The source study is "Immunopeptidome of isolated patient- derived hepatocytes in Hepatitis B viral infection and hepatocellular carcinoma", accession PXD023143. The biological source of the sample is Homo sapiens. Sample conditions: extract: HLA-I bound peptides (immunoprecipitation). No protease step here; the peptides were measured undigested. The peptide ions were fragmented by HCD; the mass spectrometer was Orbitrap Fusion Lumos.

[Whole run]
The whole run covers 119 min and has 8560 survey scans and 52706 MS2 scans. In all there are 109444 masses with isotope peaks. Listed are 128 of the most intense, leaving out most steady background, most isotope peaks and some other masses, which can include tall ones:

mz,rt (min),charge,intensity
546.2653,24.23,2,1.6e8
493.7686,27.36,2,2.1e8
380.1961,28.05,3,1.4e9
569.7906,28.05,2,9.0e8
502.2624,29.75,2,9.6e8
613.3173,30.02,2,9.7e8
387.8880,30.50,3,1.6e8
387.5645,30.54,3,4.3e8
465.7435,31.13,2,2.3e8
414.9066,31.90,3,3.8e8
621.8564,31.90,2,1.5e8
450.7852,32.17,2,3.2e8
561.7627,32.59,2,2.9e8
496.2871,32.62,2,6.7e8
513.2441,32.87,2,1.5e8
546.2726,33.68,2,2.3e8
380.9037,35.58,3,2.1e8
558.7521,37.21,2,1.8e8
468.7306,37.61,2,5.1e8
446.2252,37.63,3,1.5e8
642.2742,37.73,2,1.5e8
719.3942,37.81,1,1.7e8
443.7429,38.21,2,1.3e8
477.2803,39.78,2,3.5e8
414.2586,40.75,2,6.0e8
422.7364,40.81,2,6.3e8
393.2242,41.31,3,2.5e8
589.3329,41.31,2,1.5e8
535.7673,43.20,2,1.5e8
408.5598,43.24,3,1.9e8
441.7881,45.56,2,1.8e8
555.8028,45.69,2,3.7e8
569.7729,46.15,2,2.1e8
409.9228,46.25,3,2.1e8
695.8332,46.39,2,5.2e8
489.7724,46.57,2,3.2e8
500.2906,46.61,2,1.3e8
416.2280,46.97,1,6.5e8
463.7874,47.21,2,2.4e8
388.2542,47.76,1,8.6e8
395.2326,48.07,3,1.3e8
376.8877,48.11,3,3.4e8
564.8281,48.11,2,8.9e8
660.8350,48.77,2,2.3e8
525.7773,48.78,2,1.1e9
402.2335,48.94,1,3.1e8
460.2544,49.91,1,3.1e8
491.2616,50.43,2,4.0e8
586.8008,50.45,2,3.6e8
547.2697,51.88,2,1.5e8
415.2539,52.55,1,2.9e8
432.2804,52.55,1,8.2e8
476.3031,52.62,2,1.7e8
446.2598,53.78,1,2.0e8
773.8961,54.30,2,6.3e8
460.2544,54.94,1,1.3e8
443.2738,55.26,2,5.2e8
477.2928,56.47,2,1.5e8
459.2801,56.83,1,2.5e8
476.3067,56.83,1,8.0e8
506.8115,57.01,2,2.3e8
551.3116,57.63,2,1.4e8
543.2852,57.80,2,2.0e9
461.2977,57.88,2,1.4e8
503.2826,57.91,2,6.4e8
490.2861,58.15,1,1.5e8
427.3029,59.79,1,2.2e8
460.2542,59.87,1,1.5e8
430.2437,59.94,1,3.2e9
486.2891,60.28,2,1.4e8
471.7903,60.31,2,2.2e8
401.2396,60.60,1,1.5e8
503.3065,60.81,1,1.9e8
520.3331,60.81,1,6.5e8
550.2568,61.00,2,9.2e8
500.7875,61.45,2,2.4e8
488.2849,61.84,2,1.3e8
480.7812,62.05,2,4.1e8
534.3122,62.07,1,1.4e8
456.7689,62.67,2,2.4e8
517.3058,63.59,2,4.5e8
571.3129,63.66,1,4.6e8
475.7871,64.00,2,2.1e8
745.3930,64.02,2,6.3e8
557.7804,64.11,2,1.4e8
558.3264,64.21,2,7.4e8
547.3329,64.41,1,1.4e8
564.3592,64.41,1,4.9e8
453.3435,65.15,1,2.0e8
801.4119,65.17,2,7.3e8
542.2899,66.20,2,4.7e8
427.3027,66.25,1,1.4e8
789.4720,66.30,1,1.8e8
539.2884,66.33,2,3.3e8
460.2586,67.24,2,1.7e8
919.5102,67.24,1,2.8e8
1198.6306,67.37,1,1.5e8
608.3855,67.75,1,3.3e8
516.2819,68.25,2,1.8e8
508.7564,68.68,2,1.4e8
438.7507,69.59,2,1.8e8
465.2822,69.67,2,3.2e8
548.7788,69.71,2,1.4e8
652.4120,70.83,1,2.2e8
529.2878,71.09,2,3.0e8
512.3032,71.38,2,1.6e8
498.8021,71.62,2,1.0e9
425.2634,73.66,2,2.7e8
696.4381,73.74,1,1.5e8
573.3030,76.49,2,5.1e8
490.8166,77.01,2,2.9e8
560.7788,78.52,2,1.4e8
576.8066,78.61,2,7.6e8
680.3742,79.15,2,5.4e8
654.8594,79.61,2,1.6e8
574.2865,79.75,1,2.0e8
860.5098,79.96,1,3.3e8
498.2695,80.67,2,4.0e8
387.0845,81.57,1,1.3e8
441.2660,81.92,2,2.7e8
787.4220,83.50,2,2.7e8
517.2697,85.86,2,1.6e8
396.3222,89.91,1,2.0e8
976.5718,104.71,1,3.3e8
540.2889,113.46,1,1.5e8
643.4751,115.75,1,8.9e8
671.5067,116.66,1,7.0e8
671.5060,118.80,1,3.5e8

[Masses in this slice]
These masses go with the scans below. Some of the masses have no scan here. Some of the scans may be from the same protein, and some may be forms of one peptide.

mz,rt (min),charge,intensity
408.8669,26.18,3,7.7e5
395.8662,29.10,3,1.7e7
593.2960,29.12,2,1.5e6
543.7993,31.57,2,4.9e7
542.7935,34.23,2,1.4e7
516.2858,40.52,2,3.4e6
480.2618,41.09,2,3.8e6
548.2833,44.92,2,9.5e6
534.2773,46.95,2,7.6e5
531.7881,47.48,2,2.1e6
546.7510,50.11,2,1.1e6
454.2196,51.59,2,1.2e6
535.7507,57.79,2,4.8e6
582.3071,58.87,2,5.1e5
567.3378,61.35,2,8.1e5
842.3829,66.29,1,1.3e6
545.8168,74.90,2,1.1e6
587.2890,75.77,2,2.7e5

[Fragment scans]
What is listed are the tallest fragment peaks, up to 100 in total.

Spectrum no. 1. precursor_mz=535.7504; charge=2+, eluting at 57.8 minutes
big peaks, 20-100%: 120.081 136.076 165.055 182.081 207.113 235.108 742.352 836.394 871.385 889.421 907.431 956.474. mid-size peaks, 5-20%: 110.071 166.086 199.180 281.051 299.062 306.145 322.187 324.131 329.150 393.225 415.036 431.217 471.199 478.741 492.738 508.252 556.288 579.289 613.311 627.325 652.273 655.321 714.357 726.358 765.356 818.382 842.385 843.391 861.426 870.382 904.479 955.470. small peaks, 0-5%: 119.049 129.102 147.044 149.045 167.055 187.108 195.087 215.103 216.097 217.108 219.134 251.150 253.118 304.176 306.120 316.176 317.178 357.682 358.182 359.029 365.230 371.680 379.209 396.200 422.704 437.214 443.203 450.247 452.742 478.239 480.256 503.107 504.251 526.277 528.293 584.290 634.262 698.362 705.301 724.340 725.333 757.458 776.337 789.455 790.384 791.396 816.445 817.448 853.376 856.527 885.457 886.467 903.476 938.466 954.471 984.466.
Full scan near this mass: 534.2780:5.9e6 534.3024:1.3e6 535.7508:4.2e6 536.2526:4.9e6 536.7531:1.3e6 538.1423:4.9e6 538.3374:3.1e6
Proposed peptide: YAALHGEFY [almost certain, 99%]
Source protein: LIM domain-containing protein 2 (LIMD2, Q9BT23)
Fragment ions:
136.08: imm Y
207.11: a2
182.08: y1
742.35: b7
836.39: y7
120.08: imm F
889.42: b8
907.43: y8
235.11: b2
652.27: y5
329.15: y2
861.43: a8
322.19: int. ALH
556.29: b5
324.13: int. HGE
110.07: imm H
714.36: a7
471.20: int. HGEF
818.38: y7-H2O
613.31: b6
765.36: y6
306.15: b3
393.23: int. AALH
528.29: a5
379.21: int. ALHG
251.15: int. LH
634.26: y5-H2O
437.21: int. LHGE
195.09: int. HG
371.68: b7^2
724.34: b7-H2O
306.12: int. HGE-H2O

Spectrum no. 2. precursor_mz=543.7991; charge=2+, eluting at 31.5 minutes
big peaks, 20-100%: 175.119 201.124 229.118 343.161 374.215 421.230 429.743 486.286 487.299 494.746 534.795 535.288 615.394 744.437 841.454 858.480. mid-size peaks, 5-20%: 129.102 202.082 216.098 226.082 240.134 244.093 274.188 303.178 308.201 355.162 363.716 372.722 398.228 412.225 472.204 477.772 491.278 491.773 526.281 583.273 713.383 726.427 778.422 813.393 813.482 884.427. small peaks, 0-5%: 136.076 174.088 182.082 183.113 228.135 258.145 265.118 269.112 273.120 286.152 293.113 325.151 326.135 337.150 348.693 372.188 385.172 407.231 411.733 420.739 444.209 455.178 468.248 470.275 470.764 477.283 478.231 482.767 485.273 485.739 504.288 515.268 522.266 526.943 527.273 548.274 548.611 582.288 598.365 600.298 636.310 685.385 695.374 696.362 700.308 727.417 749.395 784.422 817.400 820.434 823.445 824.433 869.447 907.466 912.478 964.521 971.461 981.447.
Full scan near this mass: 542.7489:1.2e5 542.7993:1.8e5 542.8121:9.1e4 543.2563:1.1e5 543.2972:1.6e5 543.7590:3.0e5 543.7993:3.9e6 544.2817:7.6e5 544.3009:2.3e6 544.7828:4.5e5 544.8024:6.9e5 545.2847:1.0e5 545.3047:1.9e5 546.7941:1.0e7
Proposed peptide: DLNEKIAQR [almost certain, 99%]
Source protein: Myocardin-related transcription factor A (MRTFA, Q969V6) (or a close relative)
Fragment ions:
487.30: y4
201.12: a2
429.74: y7^2
615.39: y5
858.48: y7
374.22: y3
486.29: y8^2
744.44: y6
535.29: precursor-NH3^2
229.12: b2
841.45: y7-NH3
343.16: b3
421.23: y7-NH3^2
534.80: precursor-H2O^2
175.12: y1
244.09: int. NE
472.20: b4
713.38: b6
303.18: y2
372.72: y6^2
308.20: y5^2
240.13: int. EK-H2O
726.43: y6-H2O
363.72: y6-H2O^2
216.10: int. NE-CO
477.77: y8-NH3^2
226.08: int. NE-H2O
583.27: b5-NH3
444.21: a4
372.19: int. NEK
600.30: b5
695.37: b6-H2O
784.42: b7
455.18: b4-NH3
912.48: b8
598.37: y5-NH3
485.27: int. LNEK
325.15: b3-H2O
696.36: b6-NH3
228.14: int. LN
258.15: int. EK
727.42: y6-NH3
470.28: y4-NH3
286.15: y2-NH3
477.28: y8-H2O^2
326.14: b3-NH3
582.29: b5-H2O
685.39: a6
420.74: y7-H2O^2

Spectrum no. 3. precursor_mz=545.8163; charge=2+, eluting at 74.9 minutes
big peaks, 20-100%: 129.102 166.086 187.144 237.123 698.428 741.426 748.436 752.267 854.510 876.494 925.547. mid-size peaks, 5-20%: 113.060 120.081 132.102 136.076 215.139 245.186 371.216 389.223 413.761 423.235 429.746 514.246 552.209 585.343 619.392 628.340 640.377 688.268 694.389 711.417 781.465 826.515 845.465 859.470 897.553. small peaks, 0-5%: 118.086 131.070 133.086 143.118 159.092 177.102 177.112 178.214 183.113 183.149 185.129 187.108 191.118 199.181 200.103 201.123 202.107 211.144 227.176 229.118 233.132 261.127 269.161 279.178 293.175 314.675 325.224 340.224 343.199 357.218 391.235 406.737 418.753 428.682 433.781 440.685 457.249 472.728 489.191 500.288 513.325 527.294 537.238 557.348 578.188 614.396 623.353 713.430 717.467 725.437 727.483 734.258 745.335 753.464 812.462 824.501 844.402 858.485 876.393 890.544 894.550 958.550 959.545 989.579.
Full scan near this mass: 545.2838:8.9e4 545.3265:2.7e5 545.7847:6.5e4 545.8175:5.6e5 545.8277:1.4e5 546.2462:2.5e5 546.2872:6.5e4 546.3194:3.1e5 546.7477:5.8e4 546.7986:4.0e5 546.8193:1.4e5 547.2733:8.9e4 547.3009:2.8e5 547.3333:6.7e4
Proposed peptide: TLQERLLAF [almost certain, 99%]
Source protein: Mitochondrial dynamics protein MID49 (MIEF2, Q96C03)
Fragment ions:
876.49: y7
187.14: a2
854.51: b7
166.09: y1
925.55: b8
748.44: y6
237.12: y2
741.43: b6
120.08: imm F
215.14: b2
859.47: y7-NH3
826.52: a7
628.34: b5
429.75: y7-H2O^2
897.55: a8
619.39: y5
371.22: b6^2
858.49: y7-H2O
713.43: a6
185.13: int. LA
989.58: y8
527.29: int. LQER
199.18: int. LL-CO
227.18: int. LL
418.75: b7-H2O^2
314.68: b5^2
343.20: b3

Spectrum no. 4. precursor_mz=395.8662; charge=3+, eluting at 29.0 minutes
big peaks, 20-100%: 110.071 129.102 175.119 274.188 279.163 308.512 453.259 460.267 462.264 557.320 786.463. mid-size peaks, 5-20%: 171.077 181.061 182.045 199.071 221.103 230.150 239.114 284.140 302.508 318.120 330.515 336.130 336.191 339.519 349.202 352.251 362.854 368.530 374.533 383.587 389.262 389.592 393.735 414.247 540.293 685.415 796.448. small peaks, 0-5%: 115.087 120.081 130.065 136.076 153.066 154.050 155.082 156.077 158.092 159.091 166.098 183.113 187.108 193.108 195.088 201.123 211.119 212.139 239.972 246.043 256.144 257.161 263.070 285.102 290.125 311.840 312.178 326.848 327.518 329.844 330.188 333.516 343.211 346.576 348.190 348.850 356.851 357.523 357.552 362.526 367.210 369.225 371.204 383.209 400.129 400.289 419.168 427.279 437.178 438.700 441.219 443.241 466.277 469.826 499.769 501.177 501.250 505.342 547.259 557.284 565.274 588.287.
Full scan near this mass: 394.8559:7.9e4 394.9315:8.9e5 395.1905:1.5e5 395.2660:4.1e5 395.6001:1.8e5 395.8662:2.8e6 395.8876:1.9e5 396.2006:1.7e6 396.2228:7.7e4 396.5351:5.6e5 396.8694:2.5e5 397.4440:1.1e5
Proposed peptide: DM[Oxidation]HTKPWVR [almost certain, 99%]
Source protein: Betaine--homocysteine S-methyltransferase 1 (BHMT, Q93088)
Fragment ions:
557.32: y4
460.27: y3
279.16: y4^2
110.07: imm H
308.51: y7^3
175.12: y1
462.26: y7^2
453.26: y7-H2O^2
786.46: y6
274.19: y2
374.53: precursor-CH4SO^3
685.42: y5
239.11: int. HT
199.07: b2-CH4SO
230.15: int. TK
336.13: b3-CH4SO
284.14: int. PW
221.10: int. HT-H2O
393.74: y6^2
349.20: int. HTK-H2O
540.29: y4-NH3
357.52: y8^3
256.14: int. PW-CO
437.18: b4-CH4SO
343.21: y5^2
367.21: int. HTK
400.13: b3
263.07: b2
212.14: int. TK-H2O
211.12: int. HT-CO
285.10: int. M[Oxidation]H
501.18: b4
257.16: y2-NH3
159.09: imm W
443.24: y3-NH3
158.09: y1-NH3
383.21: int. PWV
565.27: b5-CH4SO

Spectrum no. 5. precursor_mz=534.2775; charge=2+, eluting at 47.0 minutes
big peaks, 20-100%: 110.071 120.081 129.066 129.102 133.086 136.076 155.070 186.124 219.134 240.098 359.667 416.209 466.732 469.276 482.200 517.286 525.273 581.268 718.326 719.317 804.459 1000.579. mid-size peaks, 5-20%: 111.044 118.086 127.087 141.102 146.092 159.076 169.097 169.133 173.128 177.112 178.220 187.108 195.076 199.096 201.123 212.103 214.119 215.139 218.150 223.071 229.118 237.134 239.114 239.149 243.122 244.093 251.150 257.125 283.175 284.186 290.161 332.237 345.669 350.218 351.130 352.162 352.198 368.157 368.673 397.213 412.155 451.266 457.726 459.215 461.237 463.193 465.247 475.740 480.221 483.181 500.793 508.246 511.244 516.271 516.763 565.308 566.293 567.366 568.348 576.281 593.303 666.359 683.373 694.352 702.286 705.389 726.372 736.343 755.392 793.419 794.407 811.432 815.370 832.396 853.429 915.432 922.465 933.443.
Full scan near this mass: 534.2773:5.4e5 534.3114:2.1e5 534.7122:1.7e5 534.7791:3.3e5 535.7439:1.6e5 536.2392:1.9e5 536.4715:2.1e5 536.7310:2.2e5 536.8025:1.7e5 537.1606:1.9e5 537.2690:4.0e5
Proposed peptide: QQQDVHLTV [almost certain, 99%]
Source protein: E3 ubiquitin-protein ligase TM129 (TMEM129, A0AVI4)
Fragment ions:
359.67: b6-H2O^2
240.10: b2-NH3
525.27: precursor-H2O^2
416.21: b7-H2O^2
581.27: b5-H2O
219.13: y2
110.07: imm H
718.33: b6-H2O
482.20: b4-H2O
719.32: b6-NH3
466.73: b8-H2O^2
469.28: y4
201.12: y2-H2O
483.18: b4-NH3
683.37: y6
118.09: y1
257.13: b2
811.43: y7
368.67: b6^2
215.14: int. LT
794.41: y7-NH3
352.16: int. DVH
451.27: y4-H2O
350.22: int. VHL
239.11: b2-H2O
251.15: int. HL
832.40: b7-NH3
736.34: b6
793.42: y7-H2O
568.35: y5
237.13: int. VH
368.16: b3-NH3
465.25: int. DVHL
933.44: b8-NH3
352.20: int. HLT
244.09: int. QD
475.74: b8^2
397.21: y7-H2O^2
922.47: y8-NH3
480.22: int. QDVH

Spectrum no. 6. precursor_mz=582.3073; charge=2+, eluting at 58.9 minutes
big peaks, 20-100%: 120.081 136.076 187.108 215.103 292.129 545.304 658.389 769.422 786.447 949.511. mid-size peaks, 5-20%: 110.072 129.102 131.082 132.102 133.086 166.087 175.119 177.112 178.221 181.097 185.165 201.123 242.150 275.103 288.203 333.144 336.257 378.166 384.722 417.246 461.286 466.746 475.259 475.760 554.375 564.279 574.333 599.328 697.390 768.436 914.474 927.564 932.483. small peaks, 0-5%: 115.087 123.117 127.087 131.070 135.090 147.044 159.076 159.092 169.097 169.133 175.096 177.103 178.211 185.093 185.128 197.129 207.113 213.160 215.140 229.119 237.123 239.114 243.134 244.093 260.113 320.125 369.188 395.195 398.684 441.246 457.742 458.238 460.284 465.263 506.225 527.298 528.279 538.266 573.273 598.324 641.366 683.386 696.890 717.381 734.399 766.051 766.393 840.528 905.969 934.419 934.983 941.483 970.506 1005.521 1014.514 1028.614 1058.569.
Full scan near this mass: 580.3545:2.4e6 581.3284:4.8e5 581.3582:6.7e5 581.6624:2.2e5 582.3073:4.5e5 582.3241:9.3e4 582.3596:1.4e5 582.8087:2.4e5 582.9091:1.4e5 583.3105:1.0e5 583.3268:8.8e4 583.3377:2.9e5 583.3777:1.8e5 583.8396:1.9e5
Proposed peptide: DVYQLQELR [almost certain, 99%]
Source protein: Microtubule cross-linking factor 1 (MTCL1, Q9Y4B5) (or a close relative)
Fragment ions:
949.51: y7
658.39: y5
187.11: a2
136.08: imm Y
786.45: y6
545.30: y4
292.13: int. YQ
769.42: y6-NH3
215.10: b2
288.20: y2
175.12: y1
417.25: y3
466.75: y7-NH3^2
378.17: b3
932.48: y7-NH3
384.72: y6-H2O^2
242.15: int. QL
475.76: y7^2 isotope
475.26: y7^2
768.44: y6-H2O
527.30: y4-H2O
506.23: b4
528.28: y4-NH3
243.13: int. EL
641.37: y5-NH3
215.14: int. EL-CO

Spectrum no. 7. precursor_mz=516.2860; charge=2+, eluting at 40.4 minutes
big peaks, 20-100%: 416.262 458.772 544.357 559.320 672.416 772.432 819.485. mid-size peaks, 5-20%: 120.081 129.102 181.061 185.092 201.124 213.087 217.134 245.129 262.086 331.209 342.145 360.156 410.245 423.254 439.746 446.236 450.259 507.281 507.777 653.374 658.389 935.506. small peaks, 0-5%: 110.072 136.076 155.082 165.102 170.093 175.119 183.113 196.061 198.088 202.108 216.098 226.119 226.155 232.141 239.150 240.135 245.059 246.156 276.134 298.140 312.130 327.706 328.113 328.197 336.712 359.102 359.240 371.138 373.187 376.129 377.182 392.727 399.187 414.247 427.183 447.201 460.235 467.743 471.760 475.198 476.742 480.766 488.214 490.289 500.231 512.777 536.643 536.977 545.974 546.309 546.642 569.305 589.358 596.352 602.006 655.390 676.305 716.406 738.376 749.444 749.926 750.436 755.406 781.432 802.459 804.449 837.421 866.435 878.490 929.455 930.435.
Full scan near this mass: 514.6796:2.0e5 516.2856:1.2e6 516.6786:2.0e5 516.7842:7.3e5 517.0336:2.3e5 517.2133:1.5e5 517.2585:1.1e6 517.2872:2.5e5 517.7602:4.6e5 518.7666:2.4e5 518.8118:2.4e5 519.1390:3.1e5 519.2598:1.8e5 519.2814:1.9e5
Proposed peptide: DPFQKGLRA [almost certain, 99%]
Source protein: Microtubule cross-linking factor 1 (MTCL1, Q9Y4B5)
Fragment ions:
458.77: y8^2
672.42: y6
544.36: y5
416.26: y4
819.49: y7
410.25: y7^2
120.08: imm F
185.09: a2
217.13: int. PF-CO
507.78: precursor-NH3^2
213.09: b2
450.26: y8-NH3^2
507.28: precursor-H2O^2
342.15: b3-H2O
245.13: int. PF
360.16: b3
373.19: int. PFQ
655.39: y6-NH3
488.21: b4
276.13: int. FQ
328.20: y6-NH3^2
246.16: y2
336.71: y6^2
802.46: y7-NH3
471.76: b8^2
359.24: y3

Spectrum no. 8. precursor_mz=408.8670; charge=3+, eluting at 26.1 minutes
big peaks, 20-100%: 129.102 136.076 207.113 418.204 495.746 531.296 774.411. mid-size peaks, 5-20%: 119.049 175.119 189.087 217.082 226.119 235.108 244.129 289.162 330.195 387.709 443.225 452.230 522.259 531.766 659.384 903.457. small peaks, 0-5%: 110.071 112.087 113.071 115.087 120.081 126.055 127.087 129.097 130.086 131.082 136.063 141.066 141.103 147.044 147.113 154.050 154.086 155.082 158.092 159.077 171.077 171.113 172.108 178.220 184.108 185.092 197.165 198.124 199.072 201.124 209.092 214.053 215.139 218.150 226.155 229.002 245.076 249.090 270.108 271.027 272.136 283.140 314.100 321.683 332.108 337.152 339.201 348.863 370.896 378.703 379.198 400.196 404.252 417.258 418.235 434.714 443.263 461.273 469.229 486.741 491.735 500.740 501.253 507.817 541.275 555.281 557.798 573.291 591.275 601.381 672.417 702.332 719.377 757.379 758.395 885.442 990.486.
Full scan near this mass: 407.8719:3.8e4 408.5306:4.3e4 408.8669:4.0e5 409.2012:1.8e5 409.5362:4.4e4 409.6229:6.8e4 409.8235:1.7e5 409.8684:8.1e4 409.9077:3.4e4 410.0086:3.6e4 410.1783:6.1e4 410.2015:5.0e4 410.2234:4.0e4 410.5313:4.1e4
Proposed peptide: YASEDKLENR [almost certain, 99%]
Source protein: Betaine--homocysteine S-methyltransferase 1 (BHMT, Q93088)
Fragment ions:
136.08: imm Y
495.75: y8^2
207.11: a2
774.41: y6
418.20: y3
289.16: y2
659.38: y5
443.23: y7-H2O^2
387.71: y6^2
189.09: int. SE-CO
175.12: y1
244.13: int. DK
330.20: y5^2
522.26: y9-H2O^2
217.08: int. SE
903.46: y7
235.11: b2
452.23: y7^2
159.08: int. AS
332.11: int. SED
486.74: y8-H2O^2
757.38: y6-NH3
272.14: y2-NH3
321.68: y5-NH3^2
131.08: int. AS-CO
199.07: int. SE-H2O
141.07: int. AS-H2O
112.09: imm R-NH3
990.49: y8
885.44: y7-H2O
158.09: y1-NH3
379.20: y6-NH3^2
378.70: y6-H2O^2
245.08: int. ED
400.20: y3-H2O
314.10: int. SED-H2O

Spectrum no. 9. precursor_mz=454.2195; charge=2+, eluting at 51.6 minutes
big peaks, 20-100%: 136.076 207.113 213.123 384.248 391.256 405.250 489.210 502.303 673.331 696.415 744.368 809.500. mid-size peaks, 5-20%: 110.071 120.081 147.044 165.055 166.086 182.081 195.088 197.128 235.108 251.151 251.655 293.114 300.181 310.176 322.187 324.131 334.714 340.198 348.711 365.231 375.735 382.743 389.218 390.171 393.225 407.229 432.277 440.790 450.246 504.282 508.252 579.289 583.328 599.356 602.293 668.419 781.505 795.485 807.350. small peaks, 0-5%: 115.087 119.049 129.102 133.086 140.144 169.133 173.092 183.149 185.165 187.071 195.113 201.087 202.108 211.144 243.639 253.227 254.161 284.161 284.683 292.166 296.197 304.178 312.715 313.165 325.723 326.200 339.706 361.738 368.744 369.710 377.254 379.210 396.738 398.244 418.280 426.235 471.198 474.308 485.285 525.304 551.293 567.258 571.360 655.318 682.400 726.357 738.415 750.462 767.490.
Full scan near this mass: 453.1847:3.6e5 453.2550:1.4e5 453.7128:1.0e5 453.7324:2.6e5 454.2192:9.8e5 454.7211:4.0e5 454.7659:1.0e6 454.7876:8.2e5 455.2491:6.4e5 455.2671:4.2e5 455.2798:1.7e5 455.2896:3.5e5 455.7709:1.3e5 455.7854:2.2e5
Compared with scan 1, this peptide measures about 163.06 Da lighter. Shared peaks include that scan's b2. Shifted by that mass: scan 1's y2 to 166.09 (y1 here), y5 to 489.21 (y4 here), y6 to 602.29 (y5 here), y7 to 673.33 (y6 here), y8 to 744.37 (y7 here).
Proposed peptide: YAALHGEF [almost certain, 99%]
Source protein: LIM domain-containing protein 2 (LIMD2, Q9BT23)
Fragment ions:
136.08: imm Y
207.11: a2
489.21: y4
744.37: y7
673.33: y6
322.19: int. ALH
235.11: b2
110.07: imm H
393.23: int. AALH
166.09: y1
120.08: imm F
324.13: int. HGE
602.29: y5
379.21: int. ALHG
726.36: y7-H2O
655.32: y6-H2O
471.20: y4-H2O

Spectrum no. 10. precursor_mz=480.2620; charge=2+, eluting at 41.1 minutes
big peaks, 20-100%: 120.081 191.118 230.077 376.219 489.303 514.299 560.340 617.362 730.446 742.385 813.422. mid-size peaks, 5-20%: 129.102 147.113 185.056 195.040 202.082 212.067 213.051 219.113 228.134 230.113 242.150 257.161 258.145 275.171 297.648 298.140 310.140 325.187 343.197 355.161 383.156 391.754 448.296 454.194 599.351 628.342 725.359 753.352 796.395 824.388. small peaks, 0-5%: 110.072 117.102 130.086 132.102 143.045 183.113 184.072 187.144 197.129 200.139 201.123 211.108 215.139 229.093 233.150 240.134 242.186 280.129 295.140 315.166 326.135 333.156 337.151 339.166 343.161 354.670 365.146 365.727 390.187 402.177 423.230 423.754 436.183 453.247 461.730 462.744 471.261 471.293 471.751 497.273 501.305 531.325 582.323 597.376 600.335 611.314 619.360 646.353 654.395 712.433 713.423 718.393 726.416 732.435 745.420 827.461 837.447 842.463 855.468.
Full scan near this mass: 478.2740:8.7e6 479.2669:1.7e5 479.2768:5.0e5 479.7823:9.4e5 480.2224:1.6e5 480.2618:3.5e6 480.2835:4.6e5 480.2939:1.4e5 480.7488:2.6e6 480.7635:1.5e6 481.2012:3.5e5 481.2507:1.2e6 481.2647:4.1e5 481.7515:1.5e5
Proposed peptide: DNLGALTQK [almost certain, 99%]
Source protein: Alpha-actinin-1 (ACTN1, P12814)
Fragment ions:
617.36: y6
230.08: b2
730.45: y7
376.22: y3
560.34: y5
489.30: y4
212.07: b2-H2O
213.05: b2-NH3
202.08: a2
383.16: b4-NH3
258.15: y2-NH3
275.17: y2
228.13: int. NL
129.10: y1-H2O
147.11: y1
242.15: int. LGA
454.19: b5-NH3
343.20: int. LTQ
325.19: int. LTQ-H2O
257.16: y2-H2O
230.11: int. TQ
599.35: y6-H2O
600.34: y6-NH3
197.13: int. LT-H2O
471.26: precursor-H2O^2
471.29: y4-H2O
215.14: int. LT
343.16: b3
130.09: y1-NH3
827.46: y8-NH3
200.14: int. NL-CO
713.42: y7-NH3
315.17: a3
712.43: y7-H2O
187.14: int. LT-CO
326.14: b3-NH3
471.75: precursor-NH3^2
365.73: y7^2

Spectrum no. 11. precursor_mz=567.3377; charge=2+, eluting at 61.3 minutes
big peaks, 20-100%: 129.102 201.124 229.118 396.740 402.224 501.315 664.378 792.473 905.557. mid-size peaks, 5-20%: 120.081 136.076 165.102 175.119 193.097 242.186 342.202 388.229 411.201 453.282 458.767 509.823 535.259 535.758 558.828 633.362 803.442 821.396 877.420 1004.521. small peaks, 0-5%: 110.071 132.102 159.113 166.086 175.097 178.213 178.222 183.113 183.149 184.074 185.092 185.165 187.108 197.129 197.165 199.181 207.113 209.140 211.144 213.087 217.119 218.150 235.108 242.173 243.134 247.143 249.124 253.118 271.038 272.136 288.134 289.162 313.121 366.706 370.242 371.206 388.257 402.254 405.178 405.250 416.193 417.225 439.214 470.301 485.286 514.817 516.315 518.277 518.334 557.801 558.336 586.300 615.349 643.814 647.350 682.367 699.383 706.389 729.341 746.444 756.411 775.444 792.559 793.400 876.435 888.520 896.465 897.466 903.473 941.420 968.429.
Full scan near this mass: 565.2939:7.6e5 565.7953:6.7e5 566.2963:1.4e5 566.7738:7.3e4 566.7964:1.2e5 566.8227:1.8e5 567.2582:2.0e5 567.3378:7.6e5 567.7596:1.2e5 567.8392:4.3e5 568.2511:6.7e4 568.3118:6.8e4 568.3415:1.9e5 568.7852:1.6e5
Proposed peptide: DIIKYIVNR [almost certain, 99%]
Source protein: STE20/SPS1-related proline-alanine-rich protein kinase (STK39, Q9UEW8)
Fragment ions:
664.38: y5
792.47: y6
201.12: a2
229.12: b2
905.56: y7
501.32: y4
396.74: y6^2
242.19: int. IK
453.28: y7^2
388.23: y3
558.83: precursor-NH3^2
136.08: imm Y
342.20: b3
509.82: y8^2
633.36: b5
175.12: y1
289.16: y2
272.14: y2-NH3
775.44: y6-NH3
746.44: b6
647.35: y5-NH3
405.25: int. IKY
470.30: b4
518.33: int. IIKY
615.35: b5-H2O
558.34: precursor-H2O^2
371.21: y3-NH3

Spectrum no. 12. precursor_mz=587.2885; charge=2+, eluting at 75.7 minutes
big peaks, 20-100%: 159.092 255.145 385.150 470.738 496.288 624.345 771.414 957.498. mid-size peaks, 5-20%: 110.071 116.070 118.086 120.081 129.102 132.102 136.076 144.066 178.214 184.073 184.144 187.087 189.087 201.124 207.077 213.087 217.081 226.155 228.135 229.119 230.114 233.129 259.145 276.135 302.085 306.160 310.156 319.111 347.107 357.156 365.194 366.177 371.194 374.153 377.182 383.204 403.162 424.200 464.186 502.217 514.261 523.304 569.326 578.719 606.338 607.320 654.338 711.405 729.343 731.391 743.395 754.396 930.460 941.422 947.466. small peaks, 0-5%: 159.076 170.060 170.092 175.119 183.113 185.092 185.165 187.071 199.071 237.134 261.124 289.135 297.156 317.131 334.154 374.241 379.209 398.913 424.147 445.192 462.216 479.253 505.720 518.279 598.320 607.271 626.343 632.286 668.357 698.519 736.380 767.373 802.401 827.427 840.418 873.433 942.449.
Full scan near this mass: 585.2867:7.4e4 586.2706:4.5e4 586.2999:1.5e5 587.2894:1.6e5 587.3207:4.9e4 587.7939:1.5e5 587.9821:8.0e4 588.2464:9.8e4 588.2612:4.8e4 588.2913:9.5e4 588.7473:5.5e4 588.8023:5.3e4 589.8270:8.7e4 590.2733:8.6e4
Proposed peptide: DTWFQLQHV [almost certain, 99%]
Source protein: Ras GTPase-activating protein 3 (RASA3, Q14644)
Fragment ions:
159.09: imm W
771.41: y6
255.15: y2
624.35: y5
957.50: y7
496.29: y4
385.15: b3-H2O
470.74: y7-NH3^2
189.09: a2
120.08: imm F
607.32: y5-NH3
217.08: b2
366.18: y3-NH3
306.16: int. WF-CO
276.14: int. FQ
383.20: y3
110.07: imm H
403.16: b3
365.19: y3-H2O
118.09: y1
199.07: b2-H2O
237.13: y2-H2O
462.22: int. WFQ
334.15: int. WF
379.21: int. LQH
479.25: y7^2

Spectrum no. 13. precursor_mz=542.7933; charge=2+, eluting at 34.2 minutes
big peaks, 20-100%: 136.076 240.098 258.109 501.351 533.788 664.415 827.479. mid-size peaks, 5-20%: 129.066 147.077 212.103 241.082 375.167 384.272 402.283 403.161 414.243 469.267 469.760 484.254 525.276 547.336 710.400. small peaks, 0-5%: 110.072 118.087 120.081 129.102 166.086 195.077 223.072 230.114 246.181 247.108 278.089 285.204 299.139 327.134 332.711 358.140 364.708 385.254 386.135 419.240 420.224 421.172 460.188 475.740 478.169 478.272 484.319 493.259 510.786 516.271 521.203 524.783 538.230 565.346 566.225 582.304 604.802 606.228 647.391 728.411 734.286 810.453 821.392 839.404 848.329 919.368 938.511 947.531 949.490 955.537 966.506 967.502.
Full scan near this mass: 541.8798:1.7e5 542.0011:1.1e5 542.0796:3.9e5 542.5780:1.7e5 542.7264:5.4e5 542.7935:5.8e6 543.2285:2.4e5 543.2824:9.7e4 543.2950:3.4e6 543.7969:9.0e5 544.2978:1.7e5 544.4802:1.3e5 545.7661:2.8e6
Proposed peptide: EQYYVRKV [almost certain, 99%]
Source protein: Protein bicaudal D homolog 2 (BICD2, Q8TD16)
Fragment ions:
827.48: y6
533.79: precursor-H2O^2
664.42: y5
501.35: y4
240.10: b2-H2O
136.08: imm Y
258.11: b2
402.28: y3
403.16: b3-H2O
484.25: b7^2
469.76: y7-NH3^2
414.24: y6^2
241.08: b2-NH3
547.34: int. YVRK
384.27: y3-H2O
938.51: y7-NH3
332.71: y5^2
285.20: int. RK
299.14: int. YY-CO
246.18: y2
967.50: b7
475.74: b7-NH3^2
566.23: b4-H2O
478.27: y7^2
421.17: b3
810.45: y6-NH3
949.49: b7-H2O
582.30: int. YYVR
821.39: b6-H2O
647.39: y5-NH3
385.25: y3-NH3
839.40: b6
327.13: int. YY
230.11: a2
419.24: int. YVR
955.54: y7
118.09: y1

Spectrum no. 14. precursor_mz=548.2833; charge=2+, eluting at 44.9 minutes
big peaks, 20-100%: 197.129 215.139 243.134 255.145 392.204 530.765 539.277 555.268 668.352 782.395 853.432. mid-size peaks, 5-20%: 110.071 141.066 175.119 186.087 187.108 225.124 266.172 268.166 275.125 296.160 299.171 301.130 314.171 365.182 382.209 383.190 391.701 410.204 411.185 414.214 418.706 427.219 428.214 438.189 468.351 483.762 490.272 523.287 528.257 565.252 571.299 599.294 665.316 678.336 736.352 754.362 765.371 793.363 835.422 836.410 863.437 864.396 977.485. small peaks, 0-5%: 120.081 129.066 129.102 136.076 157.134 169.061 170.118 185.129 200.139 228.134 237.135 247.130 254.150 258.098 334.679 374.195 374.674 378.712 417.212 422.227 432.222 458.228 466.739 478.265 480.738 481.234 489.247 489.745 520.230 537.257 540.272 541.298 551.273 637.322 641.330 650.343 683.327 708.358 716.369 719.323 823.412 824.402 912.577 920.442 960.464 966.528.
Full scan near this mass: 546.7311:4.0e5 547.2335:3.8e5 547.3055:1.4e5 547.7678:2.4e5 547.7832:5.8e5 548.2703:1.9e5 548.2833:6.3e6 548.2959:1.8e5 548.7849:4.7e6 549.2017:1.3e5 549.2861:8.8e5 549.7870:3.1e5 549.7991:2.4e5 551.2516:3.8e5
Proposed peptide: ELANLYHHV [almost certain, 99%]
Source protein: Protein bicaudal D homolog 2 (BICD2, Q8TD16)
Fragment ions:
215.14: a2
853.43: y7
255.15: y2
392.20: y3
555.27: y4
782.40: y6
668.35: y5
243.13: b2
539.28: precursor-H2O^2
427.22: y7^2
186.09: int. AN
523.29: b5-H2O
410.20: b4-H2O
225.12: b2-H2O
275.13: int. HH
391.70: y6^2
110.07: imm H
296.16: b3-H2O
438.19: int. YHH
418.71: y7-NH3^2
836.41: y7-NH3
528.26: int. NLYH
765.37: y6-NH3
383.19: y6-NH3^2
414.21: int. LYH
299.17: int. LAN
483.76: y8^2
411.19: b4-NH3
301.13: int. YH
428.21: b4
314.17: b3
489.75: b8^2
200.14: int. NL-CO
551.27: int. LYHH
537.26: y4-H2O
237.14: y2-H2O
481.23: b8-NH3^2
136.08: imm Y
480.74: b8-H2O^2
541.30: b5
960.46: b8-H2O
824.40: b7-NH3
334.68: y5^2
228.13: int. NL
823.41: b7-H2O
247.13: int. HH-CO
374.20: y3-H2O
185.13: int. LA
157.13: int. LA-CO

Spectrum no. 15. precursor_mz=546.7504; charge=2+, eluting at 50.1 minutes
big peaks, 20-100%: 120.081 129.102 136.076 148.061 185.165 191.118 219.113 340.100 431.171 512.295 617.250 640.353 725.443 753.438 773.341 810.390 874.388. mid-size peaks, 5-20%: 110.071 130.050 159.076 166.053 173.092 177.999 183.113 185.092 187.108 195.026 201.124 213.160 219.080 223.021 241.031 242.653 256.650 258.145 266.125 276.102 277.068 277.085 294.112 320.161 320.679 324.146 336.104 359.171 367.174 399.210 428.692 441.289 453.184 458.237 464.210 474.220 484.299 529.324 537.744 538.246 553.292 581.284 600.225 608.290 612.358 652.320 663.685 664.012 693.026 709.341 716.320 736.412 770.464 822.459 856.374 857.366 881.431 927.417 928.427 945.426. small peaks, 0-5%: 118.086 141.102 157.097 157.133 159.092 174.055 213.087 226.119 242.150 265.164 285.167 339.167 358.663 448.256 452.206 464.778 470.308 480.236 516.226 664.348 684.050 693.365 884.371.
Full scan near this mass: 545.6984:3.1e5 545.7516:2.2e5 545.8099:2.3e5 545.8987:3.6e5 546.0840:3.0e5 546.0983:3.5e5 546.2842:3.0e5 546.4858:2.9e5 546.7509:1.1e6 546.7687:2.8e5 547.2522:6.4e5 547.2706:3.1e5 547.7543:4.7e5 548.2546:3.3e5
Proposed peptide: FATGVWHQM[Oxidation] [almost certain, 99%]
Source protein: Kelch domain-containing protein 10 (KLHDC10, Q6PID8)
Fragment ions:
120.08: imm F
874.39: y7
191.12: a2
617.25: y4
219.11: b2
773.34: y6
431.17: y3
129.10: int. GV-CO
810.39: y7-CH4SO
945.43: y8
709.34: y6-CH4SO
294.11: y2
716.32: y5
464.21: y8-H2O^2
276.10: y2-H2O
324.15: int. WH
277.09: y2-NH3
538.25: precursor-H2O^2 isotope
110.07: imm H
159.08: int. TG
458.24: b5-H2O
537.74: precursor-H2O^2
359.17: b4-H2O
428.69: y7-H2O^2
881.43: y8-CH4SO
856.37: y7-H2O
928.43: y8-H2O isotope
927.42: y8-H2O
173.09: int. AT
600.23: y4-NH3
258.15: int. TGV
266.13: int. HQ
320.16: b3
652.32: y5-CH4SO
857.37: y7-NH3
367.17: y3-CH4SO
166.05: y1
452.21: int. WHQ
480.24: int. GVWH
358.66: y5^2
157.10: int. GV
159.09: imm W

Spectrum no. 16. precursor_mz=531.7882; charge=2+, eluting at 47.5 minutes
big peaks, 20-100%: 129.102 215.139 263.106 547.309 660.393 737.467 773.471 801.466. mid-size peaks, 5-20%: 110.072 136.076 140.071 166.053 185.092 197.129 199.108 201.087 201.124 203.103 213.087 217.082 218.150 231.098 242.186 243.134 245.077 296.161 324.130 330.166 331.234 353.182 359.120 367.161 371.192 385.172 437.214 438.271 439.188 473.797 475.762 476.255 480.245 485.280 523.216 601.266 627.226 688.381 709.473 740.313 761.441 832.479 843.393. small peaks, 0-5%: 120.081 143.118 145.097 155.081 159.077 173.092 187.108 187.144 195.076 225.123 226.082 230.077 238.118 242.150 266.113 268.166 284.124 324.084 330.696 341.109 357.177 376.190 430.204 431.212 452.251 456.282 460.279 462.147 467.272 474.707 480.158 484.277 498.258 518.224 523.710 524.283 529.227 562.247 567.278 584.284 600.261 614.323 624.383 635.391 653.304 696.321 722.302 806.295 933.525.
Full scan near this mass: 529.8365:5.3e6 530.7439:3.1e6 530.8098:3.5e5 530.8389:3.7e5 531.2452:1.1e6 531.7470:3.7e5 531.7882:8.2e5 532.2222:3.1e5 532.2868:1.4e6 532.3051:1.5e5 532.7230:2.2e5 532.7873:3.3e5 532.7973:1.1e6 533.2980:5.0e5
Proposed peptide: ETATLSEIKA [almost certain, 99%]
Source protein: Alpha-actinin-1 (ACTN1, P12814)
Fragment ions:
547.31: y5
660.39: y6
832.48: y8
218.15: y2
385.17: b4-H2O
761.44: y7
213.09: b2-H2O
331.23: y3
203.10: a2
201.12: y2-NH3
231.10: b2
284.12: b3-H2O
330.70: y6^2
467.27: y9^2
460.28: y4
933.53: y9
498.26: b5-H2O

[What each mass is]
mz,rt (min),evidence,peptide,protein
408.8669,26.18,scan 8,YASEDKLENR,BHMT
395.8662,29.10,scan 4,DM[Oxidation]HTKPWVR,BHMT
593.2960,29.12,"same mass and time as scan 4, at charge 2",DM[Oxidation]HTKPWVR,BHMT
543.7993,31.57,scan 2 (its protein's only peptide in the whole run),DLNEKIAQR,MRTFA (or a close relative) (rests on one peptide)
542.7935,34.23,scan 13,EQYYVRKV,BICD2
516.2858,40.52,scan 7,DPFQKGLRA,MTCL1
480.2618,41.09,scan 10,DNLGALTQK,ACTN1
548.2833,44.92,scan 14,ELANLYHHV,BICD2
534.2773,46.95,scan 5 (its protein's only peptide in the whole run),QQQDVHLTV,TMEM129 (rests on one peptide)
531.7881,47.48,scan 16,ETATLSEIKA,ACTN1
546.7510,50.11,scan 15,FATGVWHQM[Oxidation],KLHDC10
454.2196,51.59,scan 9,YAALHGEF,LIMD2
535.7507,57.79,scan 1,YAALHGEFY,LIMD2
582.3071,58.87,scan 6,DVYQLQELR,MTCL1 (or a close relative)
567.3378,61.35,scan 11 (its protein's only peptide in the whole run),DIIKYIVNR,STK39 (rests on one peptide)
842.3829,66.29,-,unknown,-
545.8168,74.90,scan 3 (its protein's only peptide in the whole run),TLQERLLAF,MIEF2 (rests on one peptide)
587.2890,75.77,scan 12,DTWFQLQHV,RASA3

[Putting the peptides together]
- Scans 1 and 9: 2 peptides of LIM domain-containing protein 2 (LIMD2, Q9BT23). These scans cover residues 79-87 of its 127 residues.
- Scans 4 and 8: 2 peptides of Betaine--homocysteine S-methyltransferase 1 (BHMT, Q93088). These scans cover residues 77-86 and 336-344 of its 406 residues.
- Scans 6 and 7: 2 peptides of Microtubule cross-linking factor 1 (MTCL1, Q9Y4B5). These scans cover residues 372-380 and 1777-1785 of its 1905 residues. 1 of the peptides could also come from a close relative.
- Scans 10 and 16: 2 peptides of Alpha-actinin-1 (ACTN1, P12814). These scans cover residues 423-432 and 484-492 of its 892 residues.
- Scans 13 and 14: 2 peptides of Protein bicaudal D homolog 2 (BICD2, Q8TD16). These scans cover residues 111-118 and 533-541 of its 824 residues.